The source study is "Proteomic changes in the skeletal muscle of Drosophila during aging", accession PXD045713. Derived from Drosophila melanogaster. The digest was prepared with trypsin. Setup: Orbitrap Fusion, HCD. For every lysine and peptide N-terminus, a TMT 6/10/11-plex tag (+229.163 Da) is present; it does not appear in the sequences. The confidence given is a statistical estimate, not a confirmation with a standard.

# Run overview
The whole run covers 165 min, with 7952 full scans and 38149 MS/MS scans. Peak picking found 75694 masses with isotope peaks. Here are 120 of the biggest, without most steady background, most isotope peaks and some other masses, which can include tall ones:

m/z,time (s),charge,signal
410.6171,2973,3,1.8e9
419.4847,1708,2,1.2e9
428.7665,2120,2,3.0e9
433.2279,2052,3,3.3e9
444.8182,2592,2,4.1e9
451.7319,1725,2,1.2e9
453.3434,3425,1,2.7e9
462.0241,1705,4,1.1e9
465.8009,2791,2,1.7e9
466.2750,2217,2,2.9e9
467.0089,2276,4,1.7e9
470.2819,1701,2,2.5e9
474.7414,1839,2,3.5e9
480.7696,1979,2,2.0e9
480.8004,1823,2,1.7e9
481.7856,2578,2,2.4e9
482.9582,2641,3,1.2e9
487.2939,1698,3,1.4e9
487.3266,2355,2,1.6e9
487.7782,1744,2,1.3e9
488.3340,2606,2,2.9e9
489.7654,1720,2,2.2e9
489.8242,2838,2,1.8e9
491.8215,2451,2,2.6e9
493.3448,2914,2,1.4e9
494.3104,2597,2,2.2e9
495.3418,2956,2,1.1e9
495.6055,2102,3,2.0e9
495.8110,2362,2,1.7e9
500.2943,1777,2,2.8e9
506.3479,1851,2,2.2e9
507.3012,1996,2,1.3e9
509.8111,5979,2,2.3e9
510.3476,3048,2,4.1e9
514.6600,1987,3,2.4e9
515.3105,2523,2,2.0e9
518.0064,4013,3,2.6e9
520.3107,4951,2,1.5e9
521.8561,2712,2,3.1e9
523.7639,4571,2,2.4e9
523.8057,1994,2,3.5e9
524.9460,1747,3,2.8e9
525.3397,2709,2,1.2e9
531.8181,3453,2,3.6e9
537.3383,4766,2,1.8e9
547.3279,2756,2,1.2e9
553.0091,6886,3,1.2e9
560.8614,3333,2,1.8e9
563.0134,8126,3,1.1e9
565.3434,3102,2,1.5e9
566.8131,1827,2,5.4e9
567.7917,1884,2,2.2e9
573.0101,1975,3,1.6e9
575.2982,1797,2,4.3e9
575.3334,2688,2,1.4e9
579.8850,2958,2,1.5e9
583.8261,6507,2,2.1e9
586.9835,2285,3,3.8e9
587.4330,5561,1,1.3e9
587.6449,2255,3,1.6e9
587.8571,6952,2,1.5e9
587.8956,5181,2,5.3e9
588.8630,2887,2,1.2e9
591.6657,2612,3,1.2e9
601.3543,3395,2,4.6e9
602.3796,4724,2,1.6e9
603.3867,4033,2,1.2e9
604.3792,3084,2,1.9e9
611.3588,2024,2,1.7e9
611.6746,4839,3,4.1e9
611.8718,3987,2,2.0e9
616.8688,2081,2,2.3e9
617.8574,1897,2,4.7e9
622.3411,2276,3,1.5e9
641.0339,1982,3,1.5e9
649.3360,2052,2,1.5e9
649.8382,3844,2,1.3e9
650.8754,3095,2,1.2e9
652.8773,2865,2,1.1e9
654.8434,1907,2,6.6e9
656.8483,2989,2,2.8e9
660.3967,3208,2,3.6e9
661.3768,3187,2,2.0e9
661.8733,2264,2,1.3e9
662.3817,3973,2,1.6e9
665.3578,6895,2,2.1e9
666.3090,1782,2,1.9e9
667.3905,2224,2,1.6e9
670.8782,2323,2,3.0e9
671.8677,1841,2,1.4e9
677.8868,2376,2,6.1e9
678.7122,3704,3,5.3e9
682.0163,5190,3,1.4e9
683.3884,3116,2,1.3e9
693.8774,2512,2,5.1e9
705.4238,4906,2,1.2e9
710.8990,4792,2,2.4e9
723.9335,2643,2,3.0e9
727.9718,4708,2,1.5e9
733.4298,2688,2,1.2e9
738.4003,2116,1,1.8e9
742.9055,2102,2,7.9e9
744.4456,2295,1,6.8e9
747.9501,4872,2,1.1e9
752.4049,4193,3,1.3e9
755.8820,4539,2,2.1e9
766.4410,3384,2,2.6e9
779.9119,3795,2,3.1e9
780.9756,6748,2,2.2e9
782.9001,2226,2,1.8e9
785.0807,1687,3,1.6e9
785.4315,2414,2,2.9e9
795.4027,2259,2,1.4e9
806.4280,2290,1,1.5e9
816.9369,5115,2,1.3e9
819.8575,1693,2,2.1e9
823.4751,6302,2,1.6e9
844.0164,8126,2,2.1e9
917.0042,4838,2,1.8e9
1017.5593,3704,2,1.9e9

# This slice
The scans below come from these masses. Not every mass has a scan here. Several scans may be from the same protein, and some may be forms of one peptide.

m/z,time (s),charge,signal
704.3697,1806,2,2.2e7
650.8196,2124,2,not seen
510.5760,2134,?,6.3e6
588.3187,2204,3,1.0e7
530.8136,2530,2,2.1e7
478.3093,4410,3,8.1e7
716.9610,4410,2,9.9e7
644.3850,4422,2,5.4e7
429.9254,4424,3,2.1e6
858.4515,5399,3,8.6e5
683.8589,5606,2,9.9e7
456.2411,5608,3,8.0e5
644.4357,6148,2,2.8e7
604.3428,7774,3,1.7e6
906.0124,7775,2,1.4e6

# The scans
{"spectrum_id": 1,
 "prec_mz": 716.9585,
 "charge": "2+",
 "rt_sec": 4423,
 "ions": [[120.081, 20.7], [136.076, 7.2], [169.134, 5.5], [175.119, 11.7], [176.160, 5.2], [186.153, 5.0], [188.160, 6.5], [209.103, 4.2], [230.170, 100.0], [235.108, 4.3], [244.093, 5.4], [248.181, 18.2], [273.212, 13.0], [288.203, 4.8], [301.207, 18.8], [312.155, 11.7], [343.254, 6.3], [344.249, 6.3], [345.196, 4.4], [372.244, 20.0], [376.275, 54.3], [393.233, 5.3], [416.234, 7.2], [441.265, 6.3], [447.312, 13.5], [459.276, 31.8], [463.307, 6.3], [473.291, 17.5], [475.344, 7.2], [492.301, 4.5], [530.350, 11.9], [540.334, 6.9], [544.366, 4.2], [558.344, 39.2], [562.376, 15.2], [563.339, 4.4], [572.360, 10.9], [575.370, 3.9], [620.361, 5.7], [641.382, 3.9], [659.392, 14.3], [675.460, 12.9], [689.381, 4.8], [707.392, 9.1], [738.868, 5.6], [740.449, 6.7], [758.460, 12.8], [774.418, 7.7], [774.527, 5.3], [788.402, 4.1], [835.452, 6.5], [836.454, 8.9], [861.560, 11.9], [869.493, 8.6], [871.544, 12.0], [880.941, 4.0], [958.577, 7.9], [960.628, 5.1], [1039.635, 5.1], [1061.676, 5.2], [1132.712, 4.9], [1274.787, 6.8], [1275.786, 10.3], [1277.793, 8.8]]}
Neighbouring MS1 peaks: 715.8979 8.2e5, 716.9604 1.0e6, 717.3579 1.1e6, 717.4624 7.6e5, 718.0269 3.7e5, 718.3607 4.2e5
Peak assignments: 376.275 y1 +K; 475.344 y2 +V; 562.376 y3 +S; 675.460 y4 +L; 774.527 y5 +V; 861.560 y6 +S; 960.628 y7 +V; 1061.676 y8 +T; 1132.712 y9 +A; 301.207 b1 +A; 372.244 b2 +A; 473.291 b3 +T; 572.360 b4 +V; 659.392 b5 +S; 758.460 b6 +V; 871.544 b7 +L; 958.577 b8 +S; 544.366 y3-H2O; 558.344 y9-NH3²⁺; 641.382 b5-H2O; 740.449 b6-H2O; 1039.635 b9-H2O; 273.212 a1; 344.249 a2; 230.170 whole tag
Interpretation: AATVSVLSVK
Probability: 99%
Source protein: LD30995p (Dmel\CG10098, Q9VI64)

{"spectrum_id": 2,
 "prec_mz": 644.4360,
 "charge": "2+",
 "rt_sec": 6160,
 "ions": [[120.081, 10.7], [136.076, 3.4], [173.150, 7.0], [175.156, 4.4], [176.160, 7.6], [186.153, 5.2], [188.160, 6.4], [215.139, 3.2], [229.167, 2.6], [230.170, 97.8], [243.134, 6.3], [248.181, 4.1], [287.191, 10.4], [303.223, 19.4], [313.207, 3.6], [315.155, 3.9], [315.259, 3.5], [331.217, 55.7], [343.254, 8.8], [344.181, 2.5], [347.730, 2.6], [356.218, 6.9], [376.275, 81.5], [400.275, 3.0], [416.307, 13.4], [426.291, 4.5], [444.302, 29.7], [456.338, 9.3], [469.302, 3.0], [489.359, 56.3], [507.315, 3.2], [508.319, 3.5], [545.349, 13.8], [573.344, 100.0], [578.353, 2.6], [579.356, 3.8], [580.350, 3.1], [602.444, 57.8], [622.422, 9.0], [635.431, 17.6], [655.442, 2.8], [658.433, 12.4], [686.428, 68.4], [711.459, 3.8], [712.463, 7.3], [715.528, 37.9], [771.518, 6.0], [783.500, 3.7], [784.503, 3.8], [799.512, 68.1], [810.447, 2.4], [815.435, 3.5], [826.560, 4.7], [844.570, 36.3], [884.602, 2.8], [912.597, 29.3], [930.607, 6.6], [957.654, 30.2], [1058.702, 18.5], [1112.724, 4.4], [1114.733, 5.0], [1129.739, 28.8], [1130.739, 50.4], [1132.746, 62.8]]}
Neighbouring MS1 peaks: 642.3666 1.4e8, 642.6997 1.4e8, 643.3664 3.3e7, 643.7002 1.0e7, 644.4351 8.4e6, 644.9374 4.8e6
Peak assignments: 376.275 y1 +K; 489.359 y2 +L; 602.444 y3 +L; 715.528 y4 +L; 844.570 y5 +E; 957.654 y6 +L; 331.217 b1 +T; 444.302 b2 +L; 573.344 b3 +E; 686.428 b4 +L; 799.512 b5 +L; 912.597 b6 +L; 826.560 y5-H2O; 426.291 b2-H2O; 303.223 a1; 416.307 a2; 545.349 a3; 658.433 a4; 771.518 a5; 884.602 a6; 635.431 parent-H2O²⁺; 215.139 int(LE-CO); 243.134 int(LE); 356.218 int(LEL); 469.302 int(LELL); 230.170 whole tag
Interpretation: TLELLLK
Probability: 35%
Runners-up: TIELILK, 30%; TIEILLK, 30%
Mass alone cannot separate the I and L versions.
Source protein: Voltage-dependent calcium channel type D subunit alpha-1 (Ca-alpha1D, Q24270)

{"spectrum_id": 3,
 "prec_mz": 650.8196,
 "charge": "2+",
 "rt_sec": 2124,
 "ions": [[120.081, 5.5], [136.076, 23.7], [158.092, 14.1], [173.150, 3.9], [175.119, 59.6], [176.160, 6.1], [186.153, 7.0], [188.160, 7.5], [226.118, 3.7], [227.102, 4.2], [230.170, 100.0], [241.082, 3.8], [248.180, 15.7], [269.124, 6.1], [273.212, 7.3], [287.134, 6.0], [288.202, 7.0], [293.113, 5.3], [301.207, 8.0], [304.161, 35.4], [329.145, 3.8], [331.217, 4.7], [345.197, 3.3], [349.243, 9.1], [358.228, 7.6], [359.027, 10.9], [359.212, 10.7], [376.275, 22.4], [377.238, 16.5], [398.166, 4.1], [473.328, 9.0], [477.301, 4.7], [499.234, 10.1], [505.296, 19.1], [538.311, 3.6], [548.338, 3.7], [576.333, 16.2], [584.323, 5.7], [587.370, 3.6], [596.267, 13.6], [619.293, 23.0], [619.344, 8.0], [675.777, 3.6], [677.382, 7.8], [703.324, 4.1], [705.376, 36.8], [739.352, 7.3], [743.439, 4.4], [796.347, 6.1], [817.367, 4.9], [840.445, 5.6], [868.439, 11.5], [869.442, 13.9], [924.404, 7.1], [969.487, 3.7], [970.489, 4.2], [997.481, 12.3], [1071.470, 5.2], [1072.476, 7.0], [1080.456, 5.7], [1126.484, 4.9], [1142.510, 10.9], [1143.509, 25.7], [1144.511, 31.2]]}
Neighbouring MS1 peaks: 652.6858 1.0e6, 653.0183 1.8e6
Peak assignments: 175.119 y1 +R; 304.161 y2 +E; 596.267 y4 +YE; 796.347 y6 +AE; 924.404 y7 +Q; 377.238 b1 +F; 505.296 b2 +Q; 576.333 b3 +A; 705.376 b4 +E; 868.439 b5 +Y; 997.481 b6 +E; 158.092 y1-NH3; 287.134 y2-NH3; 349.243 a1; 477.301 a2; 548.338 a3; 677.382 a4; 840.445 a5; 969.487 a6; 329.145 int(QAE); 120.081 immonium F; 136.076 immonium Y; 230.170 whole tag; 970.489 a6 M+1
Interpretation: FQAEYEER
Probability: 99%
Source protein: LD36341p (Smg5, Q9V414)

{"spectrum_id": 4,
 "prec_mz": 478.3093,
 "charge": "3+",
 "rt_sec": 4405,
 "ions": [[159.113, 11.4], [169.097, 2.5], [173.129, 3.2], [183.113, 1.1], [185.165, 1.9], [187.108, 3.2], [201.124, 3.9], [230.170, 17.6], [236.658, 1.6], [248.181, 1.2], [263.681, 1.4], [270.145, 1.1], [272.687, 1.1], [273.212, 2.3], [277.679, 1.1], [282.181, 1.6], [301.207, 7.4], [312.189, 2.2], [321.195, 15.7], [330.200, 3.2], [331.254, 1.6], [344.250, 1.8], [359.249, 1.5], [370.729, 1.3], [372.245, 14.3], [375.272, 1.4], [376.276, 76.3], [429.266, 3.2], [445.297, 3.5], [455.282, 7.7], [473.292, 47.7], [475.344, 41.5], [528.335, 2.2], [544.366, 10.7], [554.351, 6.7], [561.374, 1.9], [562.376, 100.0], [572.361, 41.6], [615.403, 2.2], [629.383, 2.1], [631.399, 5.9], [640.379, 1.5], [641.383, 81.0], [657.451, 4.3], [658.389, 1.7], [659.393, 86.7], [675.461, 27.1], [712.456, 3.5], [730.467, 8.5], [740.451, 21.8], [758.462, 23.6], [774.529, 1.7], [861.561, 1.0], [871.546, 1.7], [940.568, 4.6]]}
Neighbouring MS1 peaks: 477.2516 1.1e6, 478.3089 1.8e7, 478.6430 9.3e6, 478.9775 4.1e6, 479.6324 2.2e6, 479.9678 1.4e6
The same neutral mass as scan 1, at another charge and at about the same time. Shared peaks include that scan's b6, b7, y1, y2, y3, y4, y5 and y6.
Peak assignments: 376.276 y1 +K; 475.344 y2 +V; 562.376 y3 +S; 675.461 y4 +L; 774.529 y5 +V; 861.561 y6 +S; 301.207 b1 +A; 372.245 b2 +A; 473.292 b3 +T; 572.361 b4 +V; 659.393 b5 +S; 758.462 b6 +V; 871.546 b7 +L; 359.249 y1-NH3; 544.366 y3-H2O; 272.687 y3-H2O²⁺; 657.451 y4-H2O; 455.282 b3-H2O; 554.351 b4-H2O; 641.383 b5-H2O; 740.451 b6-H2O; 940.568 b8-H2O; 273.212 a1; 344.250 a2; 445.297 a3; 631.399 a5; 730.467 a6; 159.113 int(VS-CO); 169.097 int(VS-H2O); 173.129 int(TV-CO); 183.113 int(TV-H2O); 187.108 int(VS); 201.124 int(TV); 230.170 whole tag
Interpretation: AATVSVLSVK
Probability: 99%
Source protein: LD30995p (Dmel\CG10098, Q9VI64)

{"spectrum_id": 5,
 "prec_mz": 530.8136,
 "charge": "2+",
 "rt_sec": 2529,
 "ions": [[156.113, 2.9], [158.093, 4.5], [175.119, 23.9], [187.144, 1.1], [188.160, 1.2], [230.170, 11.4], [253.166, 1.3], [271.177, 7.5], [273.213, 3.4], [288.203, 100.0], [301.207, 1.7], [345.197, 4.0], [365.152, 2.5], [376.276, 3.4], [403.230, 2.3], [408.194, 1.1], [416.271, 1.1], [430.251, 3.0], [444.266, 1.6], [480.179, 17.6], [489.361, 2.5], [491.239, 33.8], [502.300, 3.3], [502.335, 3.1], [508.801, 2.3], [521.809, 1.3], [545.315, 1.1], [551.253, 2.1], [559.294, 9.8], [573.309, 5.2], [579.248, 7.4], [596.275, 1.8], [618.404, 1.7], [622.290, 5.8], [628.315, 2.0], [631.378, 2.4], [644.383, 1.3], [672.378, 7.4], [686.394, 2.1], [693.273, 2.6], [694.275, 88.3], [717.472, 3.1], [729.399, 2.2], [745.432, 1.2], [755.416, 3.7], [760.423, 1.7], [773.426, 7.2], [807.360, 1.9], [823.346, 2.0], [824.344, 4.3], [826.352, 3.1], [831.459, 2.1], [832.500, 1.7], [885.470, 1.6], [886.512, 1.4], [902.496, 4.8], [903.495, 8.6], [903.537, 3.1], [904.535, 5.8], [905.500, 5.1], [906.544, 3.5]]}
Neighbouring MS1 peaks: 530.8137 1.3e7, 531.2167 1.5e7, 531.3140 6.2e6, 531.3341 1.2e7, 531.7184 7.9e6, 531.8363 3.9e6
Peak assignments: 175.119 y1 +R; 288.203 y2 +L; 502.335 y4 +LT; 631.378 y5 +E; 760.423 y6 +E; 301.207 b1 +A; 430.251 b2 +E; 559.294 b3 +E; 672.378 b4 +L; 773.426 b5 +T; 886.512 b6 +L; 158.093 y1-NH3; 271.177 y2-NH3; 755.416 b5-H2O; 273.213 a1; 644.383 a4; 745.432 a5; 521.809 parent-H2O²⁺; 230.170 whole tag
Interpretation: AEELTLR
Probability: 99%
Source protein: RH22417p (Dmel\CG11158, Q9I7S2)

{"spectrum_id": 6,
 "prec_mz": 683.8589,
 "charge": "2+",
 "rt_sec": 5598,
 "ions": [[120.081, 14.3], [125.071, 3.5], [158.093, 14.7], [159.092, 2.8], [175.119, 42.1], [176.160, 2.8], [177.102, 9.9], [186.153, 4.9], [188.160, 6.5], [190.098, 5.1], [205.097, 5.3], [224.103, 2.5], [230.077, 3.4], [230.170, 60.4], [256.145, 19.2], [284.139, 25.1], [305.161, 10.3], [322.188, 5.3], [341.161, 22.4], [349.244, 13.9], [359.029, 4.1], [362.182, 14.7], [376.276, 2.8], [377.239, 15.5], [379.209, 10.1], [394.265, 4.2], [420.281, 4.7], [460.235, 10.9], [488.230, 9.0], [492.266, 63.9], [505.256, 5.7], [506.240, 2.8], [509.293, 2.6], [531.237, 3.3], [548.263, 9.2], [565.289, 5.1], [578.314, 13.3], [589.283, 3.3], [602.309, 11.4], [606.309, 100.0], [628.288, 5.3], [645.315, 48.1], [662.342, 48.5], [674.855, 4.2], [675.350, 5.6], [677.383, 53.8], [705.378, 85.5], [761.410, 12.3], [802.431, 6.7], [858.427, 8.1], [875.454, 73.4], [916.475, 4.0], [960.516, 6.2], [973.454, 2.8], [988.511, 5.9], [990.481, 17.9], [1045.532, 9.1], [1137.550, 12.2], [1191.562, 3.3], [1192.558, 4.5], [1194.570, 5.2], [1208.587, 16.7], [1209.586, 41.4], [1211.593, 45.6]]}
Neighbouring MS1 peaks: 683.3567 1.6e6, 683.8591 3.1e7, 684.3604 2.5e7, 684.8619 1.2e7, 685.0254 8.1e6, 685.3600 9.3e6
Peak assignments: 175.119 y1 +R; 322.188 y2 +F; 379.209 y3 +G; 565.289 y4 +W; 662.342 y5 +P; 761.410 y6 +V; 875.454 y7 +N; 990.481 y8 +D; 377.239 b1 +F; 492.266 b2 +D; 606.309 b3 +N; 705.378 b4 +V; 802.431 b5 +P; 988.511 b6 +W; 1045.532 b7 +G; 158.093 y1-NH3; 305.161 y2-NH3; 362.182 y3-NH3; 548.263 y4-NH3; 645.315 y5-NH3; 858.427 y7-NH3; 973.454 y8-NH3; 589.283 b3-NH3; 349.244 a1; 578.314 a3; 677.383 a4; 960.516 a6; 674.855 parent-H2O²⁺; 675.350 parent-NH3²⁺; 177.102 int(GF-CO); 205.097 int(GF); 230.077 int(DN); 256.145 int(PW-CO); 284.139 int(PW); 341.161 int(PWG); 488.230 int(PWGF); 120.081 immonium F; 159.092 immonium W; 230.170 whole tag
Interpretation: FDNVPWGFR
Probability: 99%
Source protein: Z band alternatively spliced PDZ-motif protein 67, isoform G (Zasp67, Q9VT49)

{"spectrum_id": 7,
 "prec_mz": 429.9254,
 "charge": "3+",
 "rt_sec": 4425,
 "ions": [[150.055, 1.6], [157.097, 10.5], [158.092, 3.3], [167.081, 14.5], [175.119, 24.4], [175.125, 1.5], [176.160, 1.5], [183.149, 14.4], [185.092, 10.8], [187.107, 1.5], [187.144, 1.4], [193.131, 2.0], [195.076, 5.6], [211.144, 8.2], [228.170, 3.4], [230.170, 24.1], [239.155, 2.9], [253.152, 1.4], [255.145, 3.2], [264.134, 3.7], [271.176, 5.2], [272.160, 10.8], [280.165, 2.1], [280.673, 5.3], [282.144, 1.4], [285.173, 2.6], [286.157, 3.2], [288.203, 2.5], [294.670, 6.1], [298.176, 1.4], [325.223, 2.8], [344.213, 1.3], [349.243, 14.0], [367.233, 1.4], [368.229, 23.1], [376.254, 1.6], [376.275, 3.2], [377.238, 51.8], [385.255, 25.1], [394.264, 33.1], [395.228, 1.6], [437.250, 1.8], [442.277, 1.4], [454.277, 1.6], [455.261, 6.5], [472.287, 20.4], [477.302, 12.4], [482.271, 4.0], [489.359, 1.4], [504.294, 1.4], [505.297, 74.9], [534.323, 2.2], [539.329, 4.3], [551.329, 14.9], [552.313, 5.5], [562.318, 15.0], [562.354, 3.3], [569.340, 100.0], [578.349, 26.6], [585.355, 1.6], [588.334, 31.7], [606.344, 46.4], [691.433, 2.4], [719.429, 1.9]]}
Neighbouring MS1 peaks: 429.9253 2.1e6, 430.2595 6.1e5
Peak assignments: 175.119 y1 +R; 288.203 y2 +I; 385.255 y3 +P; 193.131 y3²⁺; 472.287 y4 +S; 569.340 y5 +P; 285.173 y5²⁺; 377.238 b1 +F; 505.297 b2 +Q; 606.344 b3 +T; 719.429 b4 +L; 158.092 y1-NH3; 271.176 y2-NH3; 368.229 y3-NH3; 454.277 y4-H2O; 455.261 y4-NH3; 551.329 y5-H2O; 552.313 y5-NH3; 588.334 b3-H2O; 349.243 a1; 477.302 a2; 578.349 a3; 691.433 a4; 157.097 int(PS-CO); 167.081 int(PS-H2O); 183.149 int(LP-CO); 185.092 int(PS); 211.144 int(LP); 264.134 int(PSP-H2O); 280.165 int(LPS-H2O); 282.144 int(PSP); 298.176 int(LPS); 395.228 int(LPSP); 230.170 whole tag
Interpretation: FQTLPSPIR
Probability: 99%
Source protein: Protein borderless (bdl, Q9U4G1)

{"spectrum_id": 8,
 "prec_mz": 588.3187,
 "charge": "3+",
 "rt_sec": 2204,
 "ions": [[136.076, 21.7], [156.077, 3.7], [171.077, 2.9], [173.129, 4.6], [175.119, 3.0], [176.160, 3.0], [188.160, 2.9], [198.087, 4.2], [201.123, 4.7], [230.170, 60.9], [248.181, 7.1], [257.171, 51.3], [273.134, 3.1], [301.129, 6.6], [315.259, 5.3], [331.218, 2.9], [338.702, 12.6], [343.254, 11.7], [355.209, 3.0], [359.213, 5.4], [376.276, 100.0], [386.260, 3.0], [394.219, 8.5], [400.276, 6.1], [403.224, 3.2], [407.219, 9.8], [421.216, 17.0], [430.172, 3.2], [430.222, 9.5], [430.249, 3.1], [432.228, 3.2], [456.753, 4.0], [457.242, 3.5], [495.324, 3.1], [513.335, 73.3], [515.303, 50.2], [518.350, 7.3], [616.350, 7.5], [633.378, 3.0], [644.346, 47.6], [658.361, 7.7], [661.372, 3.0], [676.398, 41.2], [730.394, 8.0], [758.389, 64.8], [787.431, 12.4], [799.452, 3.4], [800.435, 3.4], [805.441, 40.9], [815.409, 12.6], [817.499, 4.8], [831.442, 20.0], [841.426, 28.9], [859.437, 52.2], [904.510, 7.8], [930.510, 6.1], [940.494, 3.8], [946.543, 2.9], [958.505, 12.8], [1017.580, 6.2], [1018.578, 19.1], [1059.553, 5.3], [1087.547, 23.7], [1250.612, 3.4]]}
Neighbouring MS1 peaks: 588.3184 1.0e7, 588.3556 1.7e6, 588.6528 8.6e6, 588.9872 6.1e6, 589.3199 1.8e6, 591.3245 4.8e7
Peak assignments: 376.276 y1 +K; 513.335 y2 +H; 257.171 y2²⁺; 676.398 y3 +Y; 338.702 y3²⁺; 805.441 y4 +E; 403.224 y4²⁺; 904.510 y5 +V; 343.254 b1 +I; 400.276 b2 +G; 515.303 b3 +D; 644.346 b4 +E; 758.389 b5 +N; 859.437 b6 +T; 958.505 b7 +V; 1087.547 b8 +E; 1250.612 b9 +Y; 495.324 y2-H2O; 787.431 y4-H2O; 394.219 y4-H2O²⁺; 841.426 b6-H2O; 940.494 b7-H2O; 315.259 a1; 616.350 a4; 730.394 a5; 831.442 a6; 930.510 a7; 1059.553 a8; 173.129 int(TV-CO); 201.123 int(TV); 273.134 int(YH-CO); 301.129 int(YH); 430.172 int(EYH); 136.076 immonium Y; 230.170 whole tag
Interpretation: IGDENTVEYHK
Probability: 99%
Source protein: Uncharacterized protein, isoform C (Dmel\CG9784, M9PHS8)
Likely also present: EALDAAK [z=2] - 430.249 b2; 518.350 y3; 633.378 y4; 658.361 b4; 800.435 b6; 817.499 y6

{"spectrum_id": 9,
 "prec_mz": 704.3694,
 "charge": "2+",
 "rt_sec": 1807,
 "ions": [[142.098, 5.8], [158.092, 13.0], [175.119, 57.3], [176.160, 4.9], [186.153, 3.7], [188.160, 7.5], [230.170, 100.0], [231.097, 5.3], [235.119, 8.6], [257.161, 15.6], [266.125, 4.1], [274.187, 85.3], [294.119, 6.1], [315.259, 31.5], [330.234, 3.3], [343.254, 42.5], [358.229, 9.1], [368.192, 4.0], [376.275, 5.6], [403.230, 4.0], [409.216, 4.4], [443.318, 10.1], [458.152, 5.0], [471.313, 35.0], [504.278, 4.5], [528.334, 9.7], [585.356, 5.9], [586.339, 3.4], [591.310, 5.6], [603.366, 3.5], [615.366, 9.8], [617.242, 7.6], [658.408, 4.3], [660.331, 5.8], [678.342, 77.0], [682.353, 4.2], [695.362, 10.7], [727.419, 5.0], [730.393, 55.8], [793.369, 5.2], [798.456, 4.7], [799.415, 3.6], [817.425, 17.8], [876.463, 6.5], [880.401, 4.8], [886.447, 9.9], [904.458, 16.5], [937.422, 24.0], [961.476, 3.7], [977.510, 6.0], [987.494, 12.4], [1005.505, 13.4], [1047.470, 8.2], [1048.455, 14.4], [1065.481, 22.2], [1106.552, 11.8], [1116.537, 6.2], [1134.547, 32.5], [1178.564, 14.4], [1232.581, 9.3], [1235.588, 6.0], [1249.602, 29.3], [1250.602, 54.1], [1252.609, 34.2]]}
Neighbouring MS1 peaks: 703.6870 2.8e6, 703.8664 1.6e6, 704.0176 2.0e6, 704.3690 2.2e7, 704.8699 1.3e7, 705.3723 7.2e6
Peak assignments: 175.119 y1 +R; 274.187 y2 +V; 403.230 y3 +E; 504.278 y4 +T; 591.310 y5 +S; 678.342 y6 +S; 793.369 y7 +D; 880.401 y8 +S; 937.422 y9 +G; 1065.481 y10 +Q; 343.254 b1 +L; 471.313 b2 +Q; 528.334 b3 +G; 615.366 b4 +S; 730.393 b5 +D; 817.425 b6 +S; 904.458 b7 +S; 1005.505 b8 +T; 1134.547 b9 +E; 158.092 y1-NH3; 257.161 y2-NH3; 660.331 y6-H2O; 1047.470 y10-H2O; 1048.455 y10-NH3; 799.415 b6-H2O; 886.447 b7-H2O; 987.494 b8-H2O; 1116.537 b9-H2O; 315.259 a1; 443.318 a2; 876.463 a7; 977.510 a8; 1106.552 a9; 695.362 parent-H2O²⁺; 231.097 int(TE); 230.170 whole tag
Interpretation: LQGSDSSTEVR
Probability: 99%
Source protein: Uncharacterized protein, isoform C (Dmel\CG9784, M9PHS8)

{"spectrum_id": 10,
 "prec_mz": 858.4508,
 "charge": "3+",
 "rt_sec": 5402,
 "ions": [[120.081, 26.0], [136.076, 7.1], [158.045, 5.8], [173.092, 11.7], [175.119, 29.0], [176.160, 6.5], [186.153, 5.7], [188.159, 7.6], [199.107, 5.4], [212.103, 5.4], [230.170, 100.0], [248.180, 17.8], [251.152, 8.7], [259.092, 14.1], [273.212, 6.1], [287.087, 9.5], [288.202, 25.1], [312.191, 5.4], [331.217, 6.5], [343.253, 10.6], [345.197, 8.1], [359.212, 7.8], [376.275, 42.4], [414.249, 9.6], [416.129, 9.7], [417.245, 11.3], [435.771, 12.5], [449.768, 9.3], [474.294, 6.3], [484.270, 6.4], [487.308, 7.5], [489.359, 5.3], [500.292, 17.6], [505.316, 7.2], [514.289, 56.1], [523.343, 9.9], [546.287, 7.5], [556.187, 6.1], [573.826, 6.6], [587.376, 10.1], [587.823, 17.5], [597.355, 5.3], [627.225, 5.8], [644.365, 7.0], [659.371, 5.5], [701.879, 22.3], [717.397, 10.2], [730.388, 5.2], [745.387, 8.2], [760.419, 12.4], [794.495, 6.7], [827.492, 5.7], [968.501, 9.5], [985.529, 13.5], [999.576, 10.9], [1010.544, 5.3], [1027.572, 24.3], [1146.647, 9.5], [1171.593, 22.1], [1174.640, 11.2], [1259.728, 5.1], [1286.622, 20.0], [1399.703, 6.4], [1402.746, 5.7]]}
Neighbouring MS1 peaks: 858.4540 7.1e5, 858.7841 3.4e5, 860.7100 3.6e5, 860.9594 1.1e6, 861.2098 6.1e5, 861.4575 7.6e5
Peak assignments: 175.119 y1 +R; 288.202 y2 +I; 417.245 y3 +E; 546.287 y4 +E; 659.371 y5 +L; 760.419 y6 +T; 985.529 y8 +QP; 1171.593 y10 +GE; 1286.622 y11 +D; 1399.703 y12 +L; 251.152 b2²⁺ +RD; 827.492 b5 +LVN; 414.249 b5²⁺; 449.768 b6²⁺ +A; 1027.572 b7 +E; 514.289 b7²⁺; 1174.640 b8 +F; 587.823 b8²⁺; 644.365 b9²⁺ +L; 1402.746 b10 +D; 701.879 b10²⁺; 730.388 b11²⁺ +G; 968.501 y8-NH3; 484.270 b2-NH3; 597.355 b3-NH3; 1010.544 b7-NH3; 999.576 a7; 1146.647 a8; 199.107 int(PT); 259.092 int(EE); 312.191 int(PTL); 120.081 immonium F; 230.170 whole tag
Interpretation: RDLVNAEFLDGEQPTLEEIR
Probability: 98%
Source protein: Double hit, isoform B (Dhit, Q8T017)

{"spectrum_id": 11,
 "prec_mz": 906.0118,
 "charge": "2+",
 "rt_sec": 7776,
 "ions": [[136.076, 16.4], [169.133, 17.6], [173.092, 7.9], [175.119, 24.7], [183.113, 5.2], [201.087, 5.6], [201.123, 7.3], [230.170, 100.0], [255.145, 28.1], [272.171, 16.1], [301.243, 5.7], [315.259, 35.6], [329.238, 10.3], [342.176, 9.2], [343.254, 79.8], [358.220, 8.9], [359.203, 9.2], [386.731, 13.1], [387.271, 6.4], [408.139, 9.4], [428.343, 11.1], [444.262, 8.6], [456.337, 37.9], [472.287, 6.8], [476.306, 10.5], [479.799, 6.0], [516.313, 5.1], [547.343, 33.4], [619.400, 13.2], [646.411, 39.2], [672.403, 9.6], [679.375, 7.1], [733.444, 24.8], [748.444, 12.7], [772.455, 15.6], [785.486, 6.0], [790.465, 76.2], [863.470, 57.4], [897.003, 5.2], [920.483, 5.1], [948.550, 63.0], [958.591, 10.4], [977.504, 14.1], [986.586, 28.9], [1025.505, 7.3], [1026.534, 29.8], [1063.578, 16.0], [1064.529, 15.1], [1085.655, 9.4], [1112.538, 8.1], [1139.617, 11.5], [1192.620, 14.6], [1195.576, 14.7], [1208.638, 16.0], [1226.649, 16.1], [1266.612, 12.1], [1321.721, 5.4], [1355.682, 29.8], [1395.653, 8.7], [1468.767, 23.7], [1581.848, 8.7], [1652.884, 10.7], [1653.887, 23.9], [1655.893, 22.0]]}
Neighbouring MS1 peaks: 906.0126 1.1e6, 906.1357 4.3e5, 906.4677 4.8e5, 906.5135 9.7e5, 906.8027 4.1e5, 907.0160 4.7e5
Peak assignments: 175.119 y1 +R; 272.171 y2 +P; 359.203 y3 +S; 472.287 y4 +L; 672.403 y6 +SI; 785.486 y7 +I; 948.550 y8 +Y; 1063.578 y9 +D; 1192.620 y10 +E; 1355.682 y11 +Y; 1468.767 y12 +I; 343.254 b1 +L; 456.337 b2 +I; 619.400 b3 +Y; 748.444 b4 +E; 863.470 b5 +D; 1026.534 b6 +Y; 1139.617 b7 +I; 1226.649 b8 +S; 255.145 y2-NH3; 342.176 y3-NH3; 1208.638 b8-H2O; 1321.721 b9-H2O; 315.259 a1; 428.343 a2; 897.003 parent-H2O²⁺; 183.113 int(IS-H2O); 201.123 int(IS); 408.139 int(YED); 136.076 immonium Y; 230.170 whole tag
Interpretation: LIYEDYISILSPR
Probability: 99%
Source protein: Double hit, isoform B (Dhit, Q8T017)
Likely also present: VFAVSGPVVTAEAM(+15.99)SGSAMYELVR [z=3] - 387.271 y3; 476.306 b2; 516.313 y4; 547.343 b3; 646.411 b4; 679.375 y5; 733.444 b5; 790.465 b6; 986.586 b8; 1025.505 y9; 1085.655 b9; 1112.538 y10

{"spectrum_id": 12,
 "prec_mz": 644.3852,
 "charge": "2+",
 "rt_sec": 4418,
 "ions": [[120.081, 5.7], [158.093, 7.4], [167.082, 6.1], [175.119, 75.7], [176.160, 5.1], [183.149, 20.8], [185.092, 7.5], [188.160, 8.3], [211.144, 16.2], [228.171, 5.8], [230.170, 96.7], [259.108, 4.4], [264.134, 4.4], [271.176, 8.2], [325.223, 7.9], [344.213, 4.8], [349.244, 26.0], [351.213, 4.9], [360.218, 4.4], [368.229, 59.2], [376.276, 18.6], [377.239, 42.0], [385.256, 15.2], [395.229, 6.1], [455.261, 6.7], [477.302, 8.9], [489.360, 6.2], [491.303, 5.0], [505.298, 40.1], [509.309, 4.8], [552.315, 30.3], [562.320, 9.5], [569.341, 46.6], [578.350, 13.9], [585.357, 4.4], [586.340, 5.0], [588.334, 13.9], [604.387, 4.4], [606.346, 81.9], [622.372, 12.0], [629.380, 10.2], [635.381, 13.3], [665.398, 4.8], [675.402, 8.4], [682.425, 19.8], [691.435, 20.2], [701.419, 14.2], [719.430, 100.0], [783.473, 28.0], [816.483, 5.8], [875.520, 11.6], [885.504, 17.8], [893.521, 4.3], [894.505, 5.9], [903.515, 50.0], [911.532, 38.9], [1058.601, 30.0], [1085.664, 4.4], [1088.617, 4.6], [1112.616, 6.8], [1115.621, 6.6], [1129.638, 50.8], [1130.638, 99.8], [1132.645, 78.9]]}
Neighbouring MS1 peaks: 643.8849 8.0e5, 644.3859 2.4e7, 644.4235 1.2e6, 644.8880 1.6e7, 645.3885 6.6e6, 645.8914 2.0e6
Same neutral mass as scan 7, in a different charge state and at about the same time. The peaks in common include scan 7's b1, b2, b3, b4, y1, y3 and y5.
Peak assignments: 175.119 y1 +R; 385.256 y3 +PI; 569.341 y5 +PS; 682.425 y6 +L; 783.473 y7 +T; 911.532 y8 +Q; 377.239 b1 +F; 505.298 b2 +Q; 606.346 b3 +T; 719.430 b4 +L; 816.483 b5 +P; 903.515 b6 +S; 158.093 y1-NH3; 271.176 y2-NH3; 368.229 y3-NH3; 455.261 y4-NH3; 552.315 y5-NH3; 665.398 y6-NH3; 893.521 y8-H2O; 894.505 y8-NH3; 588.334 b3-H2O; 701.419 b4-H2O; 885.504 b6-H2O; 349.244 a1; 477.302 a2; 578.350 a3; 691.435 a4; 875.520 a6; 635.381 parent-H2O²⁺; 167.082 int(PS-H2O); 183.149 int(LP-CO); 185.092 int(PS); 211.144 int(LP); 395.229 int(LPSP); 120.081 immonium F; 230.170 whole tag
Interpretation: FQTLPSPIR
Probability: 99%
Source protein: Protein borderless (bdl, Q9U4G1)

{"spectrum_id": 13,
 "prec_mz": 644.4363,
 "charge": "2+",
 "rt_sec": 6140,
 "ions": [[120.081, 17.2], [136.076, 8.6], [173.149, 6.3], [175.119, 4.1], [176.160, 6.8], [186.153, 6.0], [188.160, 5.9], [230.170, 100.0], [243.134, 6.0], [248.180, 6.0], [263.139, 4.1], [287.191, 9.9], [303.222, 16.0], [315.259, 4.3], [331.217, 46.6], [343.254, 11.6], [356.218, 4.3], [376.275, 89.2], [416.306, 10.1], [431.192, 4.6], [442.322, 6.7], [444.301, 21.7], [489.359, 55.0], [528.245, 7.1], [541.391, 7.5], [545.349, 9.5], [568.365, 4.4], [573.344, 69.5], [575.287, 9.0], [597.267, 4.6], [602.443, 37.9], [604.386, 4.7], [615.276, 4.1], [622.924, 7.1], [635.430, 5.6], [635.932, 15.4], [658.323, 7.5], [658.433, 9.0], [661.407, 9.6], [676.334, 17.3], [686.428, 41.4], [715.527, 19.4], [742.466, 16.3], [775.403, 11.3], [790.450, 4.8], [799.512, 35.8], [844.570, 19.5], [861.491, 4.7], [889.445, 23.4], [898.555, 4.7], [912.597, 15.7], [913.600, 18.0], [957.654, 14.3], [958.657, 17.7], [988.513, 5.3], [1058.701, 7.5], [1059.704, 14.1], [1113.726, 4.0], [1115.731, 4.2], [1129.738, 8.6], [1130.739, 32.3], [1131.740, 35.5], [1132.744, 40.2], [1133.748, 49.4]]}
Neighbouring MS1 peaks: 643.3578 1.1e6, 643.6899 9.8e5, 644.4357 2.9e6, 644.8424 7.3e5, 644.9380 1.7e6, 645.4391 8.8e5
Peak assignments: 376.275 y1 +K; 489.359 y2 +L; 602.443 y3 +L; 715.527 y4 +L; 844.570 y5 +E; 957.654 y6 +L; 331.217 b1 +T; 444.301 b2 +L; 573.344 b3 +E; 686.428 b4 +L; 799.512 b5 +L; 912.597 b6 +L; 303.222 a1; 416.306 a2; 545.349 a3; 658.433 a4; 635.430 parent-H2O²⁺; 243.134 int(LE); 356.218 int(LEL); 230.170 whole tag; 913.600 b6 M+1
Interpretation: TLELLLK
Probability: 35%
Runners-up: TIELILK, 30%; TIEILLK, 30%
Mass alone cannot separate the I and L versions.
Source protein: Voltage-dependent calcium channel type D subunit alpha-1 (Ca-alpha1D, Q24270)

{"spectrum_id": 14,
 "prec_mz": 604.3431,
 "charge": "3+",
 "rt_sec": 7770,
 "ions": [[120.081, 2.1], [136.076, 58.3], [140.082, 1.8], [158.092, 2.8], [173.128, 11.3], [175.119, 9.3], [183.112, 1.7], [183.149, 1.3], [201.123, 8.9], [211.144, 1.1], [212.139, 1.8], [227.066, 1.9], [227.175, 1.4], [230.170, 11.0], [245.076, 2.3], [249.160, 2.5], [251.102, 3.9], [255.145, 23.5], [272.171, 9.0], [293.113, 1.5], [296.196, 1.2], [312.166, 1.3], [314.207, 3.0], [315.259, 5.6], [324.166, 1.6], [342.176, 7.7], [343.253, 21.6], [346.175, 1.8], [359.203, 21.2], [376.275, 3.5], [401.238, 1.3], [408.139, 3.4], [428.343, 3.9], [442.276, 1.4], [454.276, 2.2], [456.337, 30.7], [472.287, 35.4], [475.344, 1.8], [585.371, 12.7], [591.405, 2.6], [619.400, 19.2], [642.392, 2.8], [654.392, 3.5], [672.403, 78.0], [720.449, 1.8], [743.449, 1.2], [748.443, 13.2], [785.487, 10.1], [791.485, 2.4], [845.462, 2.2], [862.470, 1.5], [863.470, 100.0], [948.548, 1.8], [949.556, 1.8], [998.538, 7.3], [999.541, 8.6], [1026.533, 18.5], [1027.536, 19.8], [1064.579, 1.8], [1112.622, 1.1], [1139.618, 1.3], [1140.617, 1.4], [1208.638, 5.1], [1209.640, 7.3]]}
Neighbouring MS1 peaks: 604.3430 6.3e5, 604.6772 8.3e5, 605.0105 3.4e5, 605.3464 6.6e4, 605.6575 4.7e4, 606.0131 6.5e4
Same neutral mass as scan 11, at another charge and at about the same time. Recurring here: that scan's b7, y1, y2, y3, y4, y6, y7 and y8.
Peak assignments: 175.119 y1 +R; 272.171 y2 +P; 359.203 y3 +S; 472.287 y4 +L; 585.371 y5 +I; 672.403 y6 +S; 785.487 y7 +I; 948.548 y8 +Y; 343.253 b1 +L; 456.337 b2 +I; 619.400 b3 +Y; 748.443 b4 +E; 863.470 b5 +D; 1026.533 b6 +Y; 1139.618 b7 +I; 158.092 y1-NH3; 255.145 y2-NH3; 342.176 y3-NH3; 454.276 y4-H2O; 654.392 y6-H2O; 845.462 b5-H2O; 1208.638 b8-H2O; 315.259 a1; 428.343 a2; 591.405 a3; 720.449 a4; 998.538 a6; 173.128 int(IS-CO); 183.112 int(IS-H2O); 201.123 int(IS); 227.066 int(ED-H2O); 227.175 int(IL); 245.076 int(ED); 293.113 int(YE); 296.196 int(ISI-H2O); 314.207 int(ISI); 401.238 int(SILS); 408.139 int(YED); 136.076 immonium Y; 230.170 whole tag; 949.556 y8 M+1; 999.541 a6 M+1; 1027.536 b6 M+1; 1140.617 b7 M+1; 1209.640 b8-H2O M+1
Interpretation: LIYEDYISILSPR
Probability: 99%
Source protein: Double hit, isoform B (Dhit, Q8T017)

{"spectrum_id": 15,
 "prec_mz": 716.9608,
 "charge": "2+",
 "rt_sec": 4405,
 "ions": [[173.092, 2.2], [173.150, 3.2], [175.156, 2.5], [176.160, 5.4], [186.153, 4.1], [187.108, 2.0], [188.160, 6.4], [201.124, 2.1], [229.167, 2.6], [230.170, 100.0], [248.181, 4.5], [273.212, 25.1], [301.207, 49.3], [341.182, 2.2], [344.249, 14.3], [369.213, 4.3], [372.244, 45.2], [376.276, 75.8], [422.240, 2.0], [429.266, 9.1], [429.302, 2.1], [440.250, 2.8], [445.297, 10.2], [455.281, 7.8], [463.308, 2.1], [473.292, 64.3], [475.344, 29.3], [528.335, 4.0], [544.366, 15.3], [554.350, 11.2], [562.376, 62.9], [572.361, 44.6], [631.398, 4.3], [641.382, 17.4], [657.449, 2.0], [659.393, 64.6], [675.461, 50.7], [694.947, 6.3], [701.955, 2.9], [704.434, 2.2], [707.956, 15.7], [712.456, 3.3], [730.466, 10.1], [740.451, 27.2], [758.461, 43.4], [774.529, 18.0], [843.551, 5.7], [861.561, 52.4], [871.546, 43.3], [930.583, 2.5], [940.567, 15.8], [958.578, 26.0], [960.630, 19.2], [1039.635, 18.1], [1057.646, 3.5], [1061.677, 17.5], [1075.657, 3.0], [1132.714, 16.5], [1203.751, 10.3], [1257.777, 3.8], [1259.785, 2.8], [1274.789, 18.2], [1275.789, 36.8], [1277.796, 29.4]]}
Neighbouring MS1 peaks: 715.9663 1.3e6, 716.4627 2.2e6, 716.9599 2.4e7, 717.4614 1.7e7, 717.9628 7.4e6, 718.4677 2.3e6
Same neutral mass as scan 4, at another charge and at about the same time. Shared peaks include scan 4's b6, b7, y1, y2, y3, y4, y5 and y6.
Peak assignments: 376.276 y1 +K; 475.344 y2 +V; 562.376 y3 +S; 675.461 y4 +L; 774.529 y5 +V; 861.561 y6 +S; 960.630 y7 +V; 1061.677 y8 +T; 1132.714 y9 +A; 301.207 b1 +A; 372.244 b2 +A; 473.292 b3 +T; 572.361 b4 +V; 659.393 b5 +S; 758.461 b6 +V; 871.546 b7 +L; 958.578 b8 +S; 1057.646 b9 +V; 544.366 y3-H2O; 657.449 y4-H2O; 843.551 y6-H2O; 455.281 b3-H2O; 554.350 b4-H2O; 641.382 b5-H2O; 740.451 b6-H2O; 940.567 b8-H2O; 1039.635 b9-H2O; 273.212 a1; 344.249 a2; 445.297 a3; 631.398 a5; 730.466 a6; 930.583 a8; 707.956 parent-H2O²⁺; 173.092 int(AT); 187.108 int(VS); 201.124 int(TV); 230.170 whole tag
Interpretation: AATVSVLSVK
Probability: 99%
Source protein: LD30995p (Dmel\CG10098, Q9VI64)

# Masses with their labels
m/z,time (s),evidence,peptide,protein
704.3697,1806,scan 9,LQGSDSSTEVR,"Uncharacterized protein, isoform C (M9PHS8)"
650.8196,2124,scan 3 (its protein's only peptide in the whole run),FQAEYEER,Smg5 (rests on one peptide)
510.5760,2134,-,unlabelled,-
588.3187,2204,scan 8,IGDENTVEYHK,"Uncharacterized protein, isoform C (M9PHS8)"
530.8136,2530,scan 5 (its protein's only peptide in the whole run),AEELTLR,RH22417p (Q9I7S2) (rests on one peptide)
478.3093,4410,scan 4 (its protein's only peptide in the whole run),AATVSVLSVK,LD30995p (Q9VI64) (rests on one peptide)
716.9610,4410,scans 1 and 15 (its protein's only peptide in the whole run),AATVSVLSVK,LD30995p (Q9VI64) (rests on one peptide)
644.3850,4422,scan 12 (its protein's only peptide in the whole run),FQTLPSPIR,bdl (rests on one peptide)
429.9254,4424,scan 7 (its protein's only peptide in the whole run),FQTLPSPIR,bdl (rests on one peptide)
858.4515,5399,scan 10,RDLVNAEFLDGEQPTLEEIR,Dhit
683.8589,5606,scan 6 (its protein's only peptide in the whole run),FDNVPWGFR,Zasp67 (rests on one peptide)
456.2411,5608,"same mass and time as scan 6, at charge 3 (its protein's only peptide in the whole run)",FDNVPWGFR,Zasp67 (rests on one peptide)
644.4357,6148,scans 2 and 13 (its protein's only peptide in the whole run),TLELLLK (I or L uncertain),Ca-alpha1D (rests on one peptide)
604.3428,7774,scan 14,LIYEDYISILSPR,Dhit
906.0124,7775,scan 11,LIYEDYISILSPR,Dhit

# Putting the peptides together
- Scans 8 and 9: 2 peptides of Uncharacterized protein, isoform C (Dmel\CG9784, M9PHS8). These scans cover residues 225-235 and 362-372 of its 519 residues.
- Scans 10, 11 and 14: 2 peptides of Double hit, isoform B (Dhit, Q8T017). These scans cover residues 118-137 and 193-205 of its 274 residues.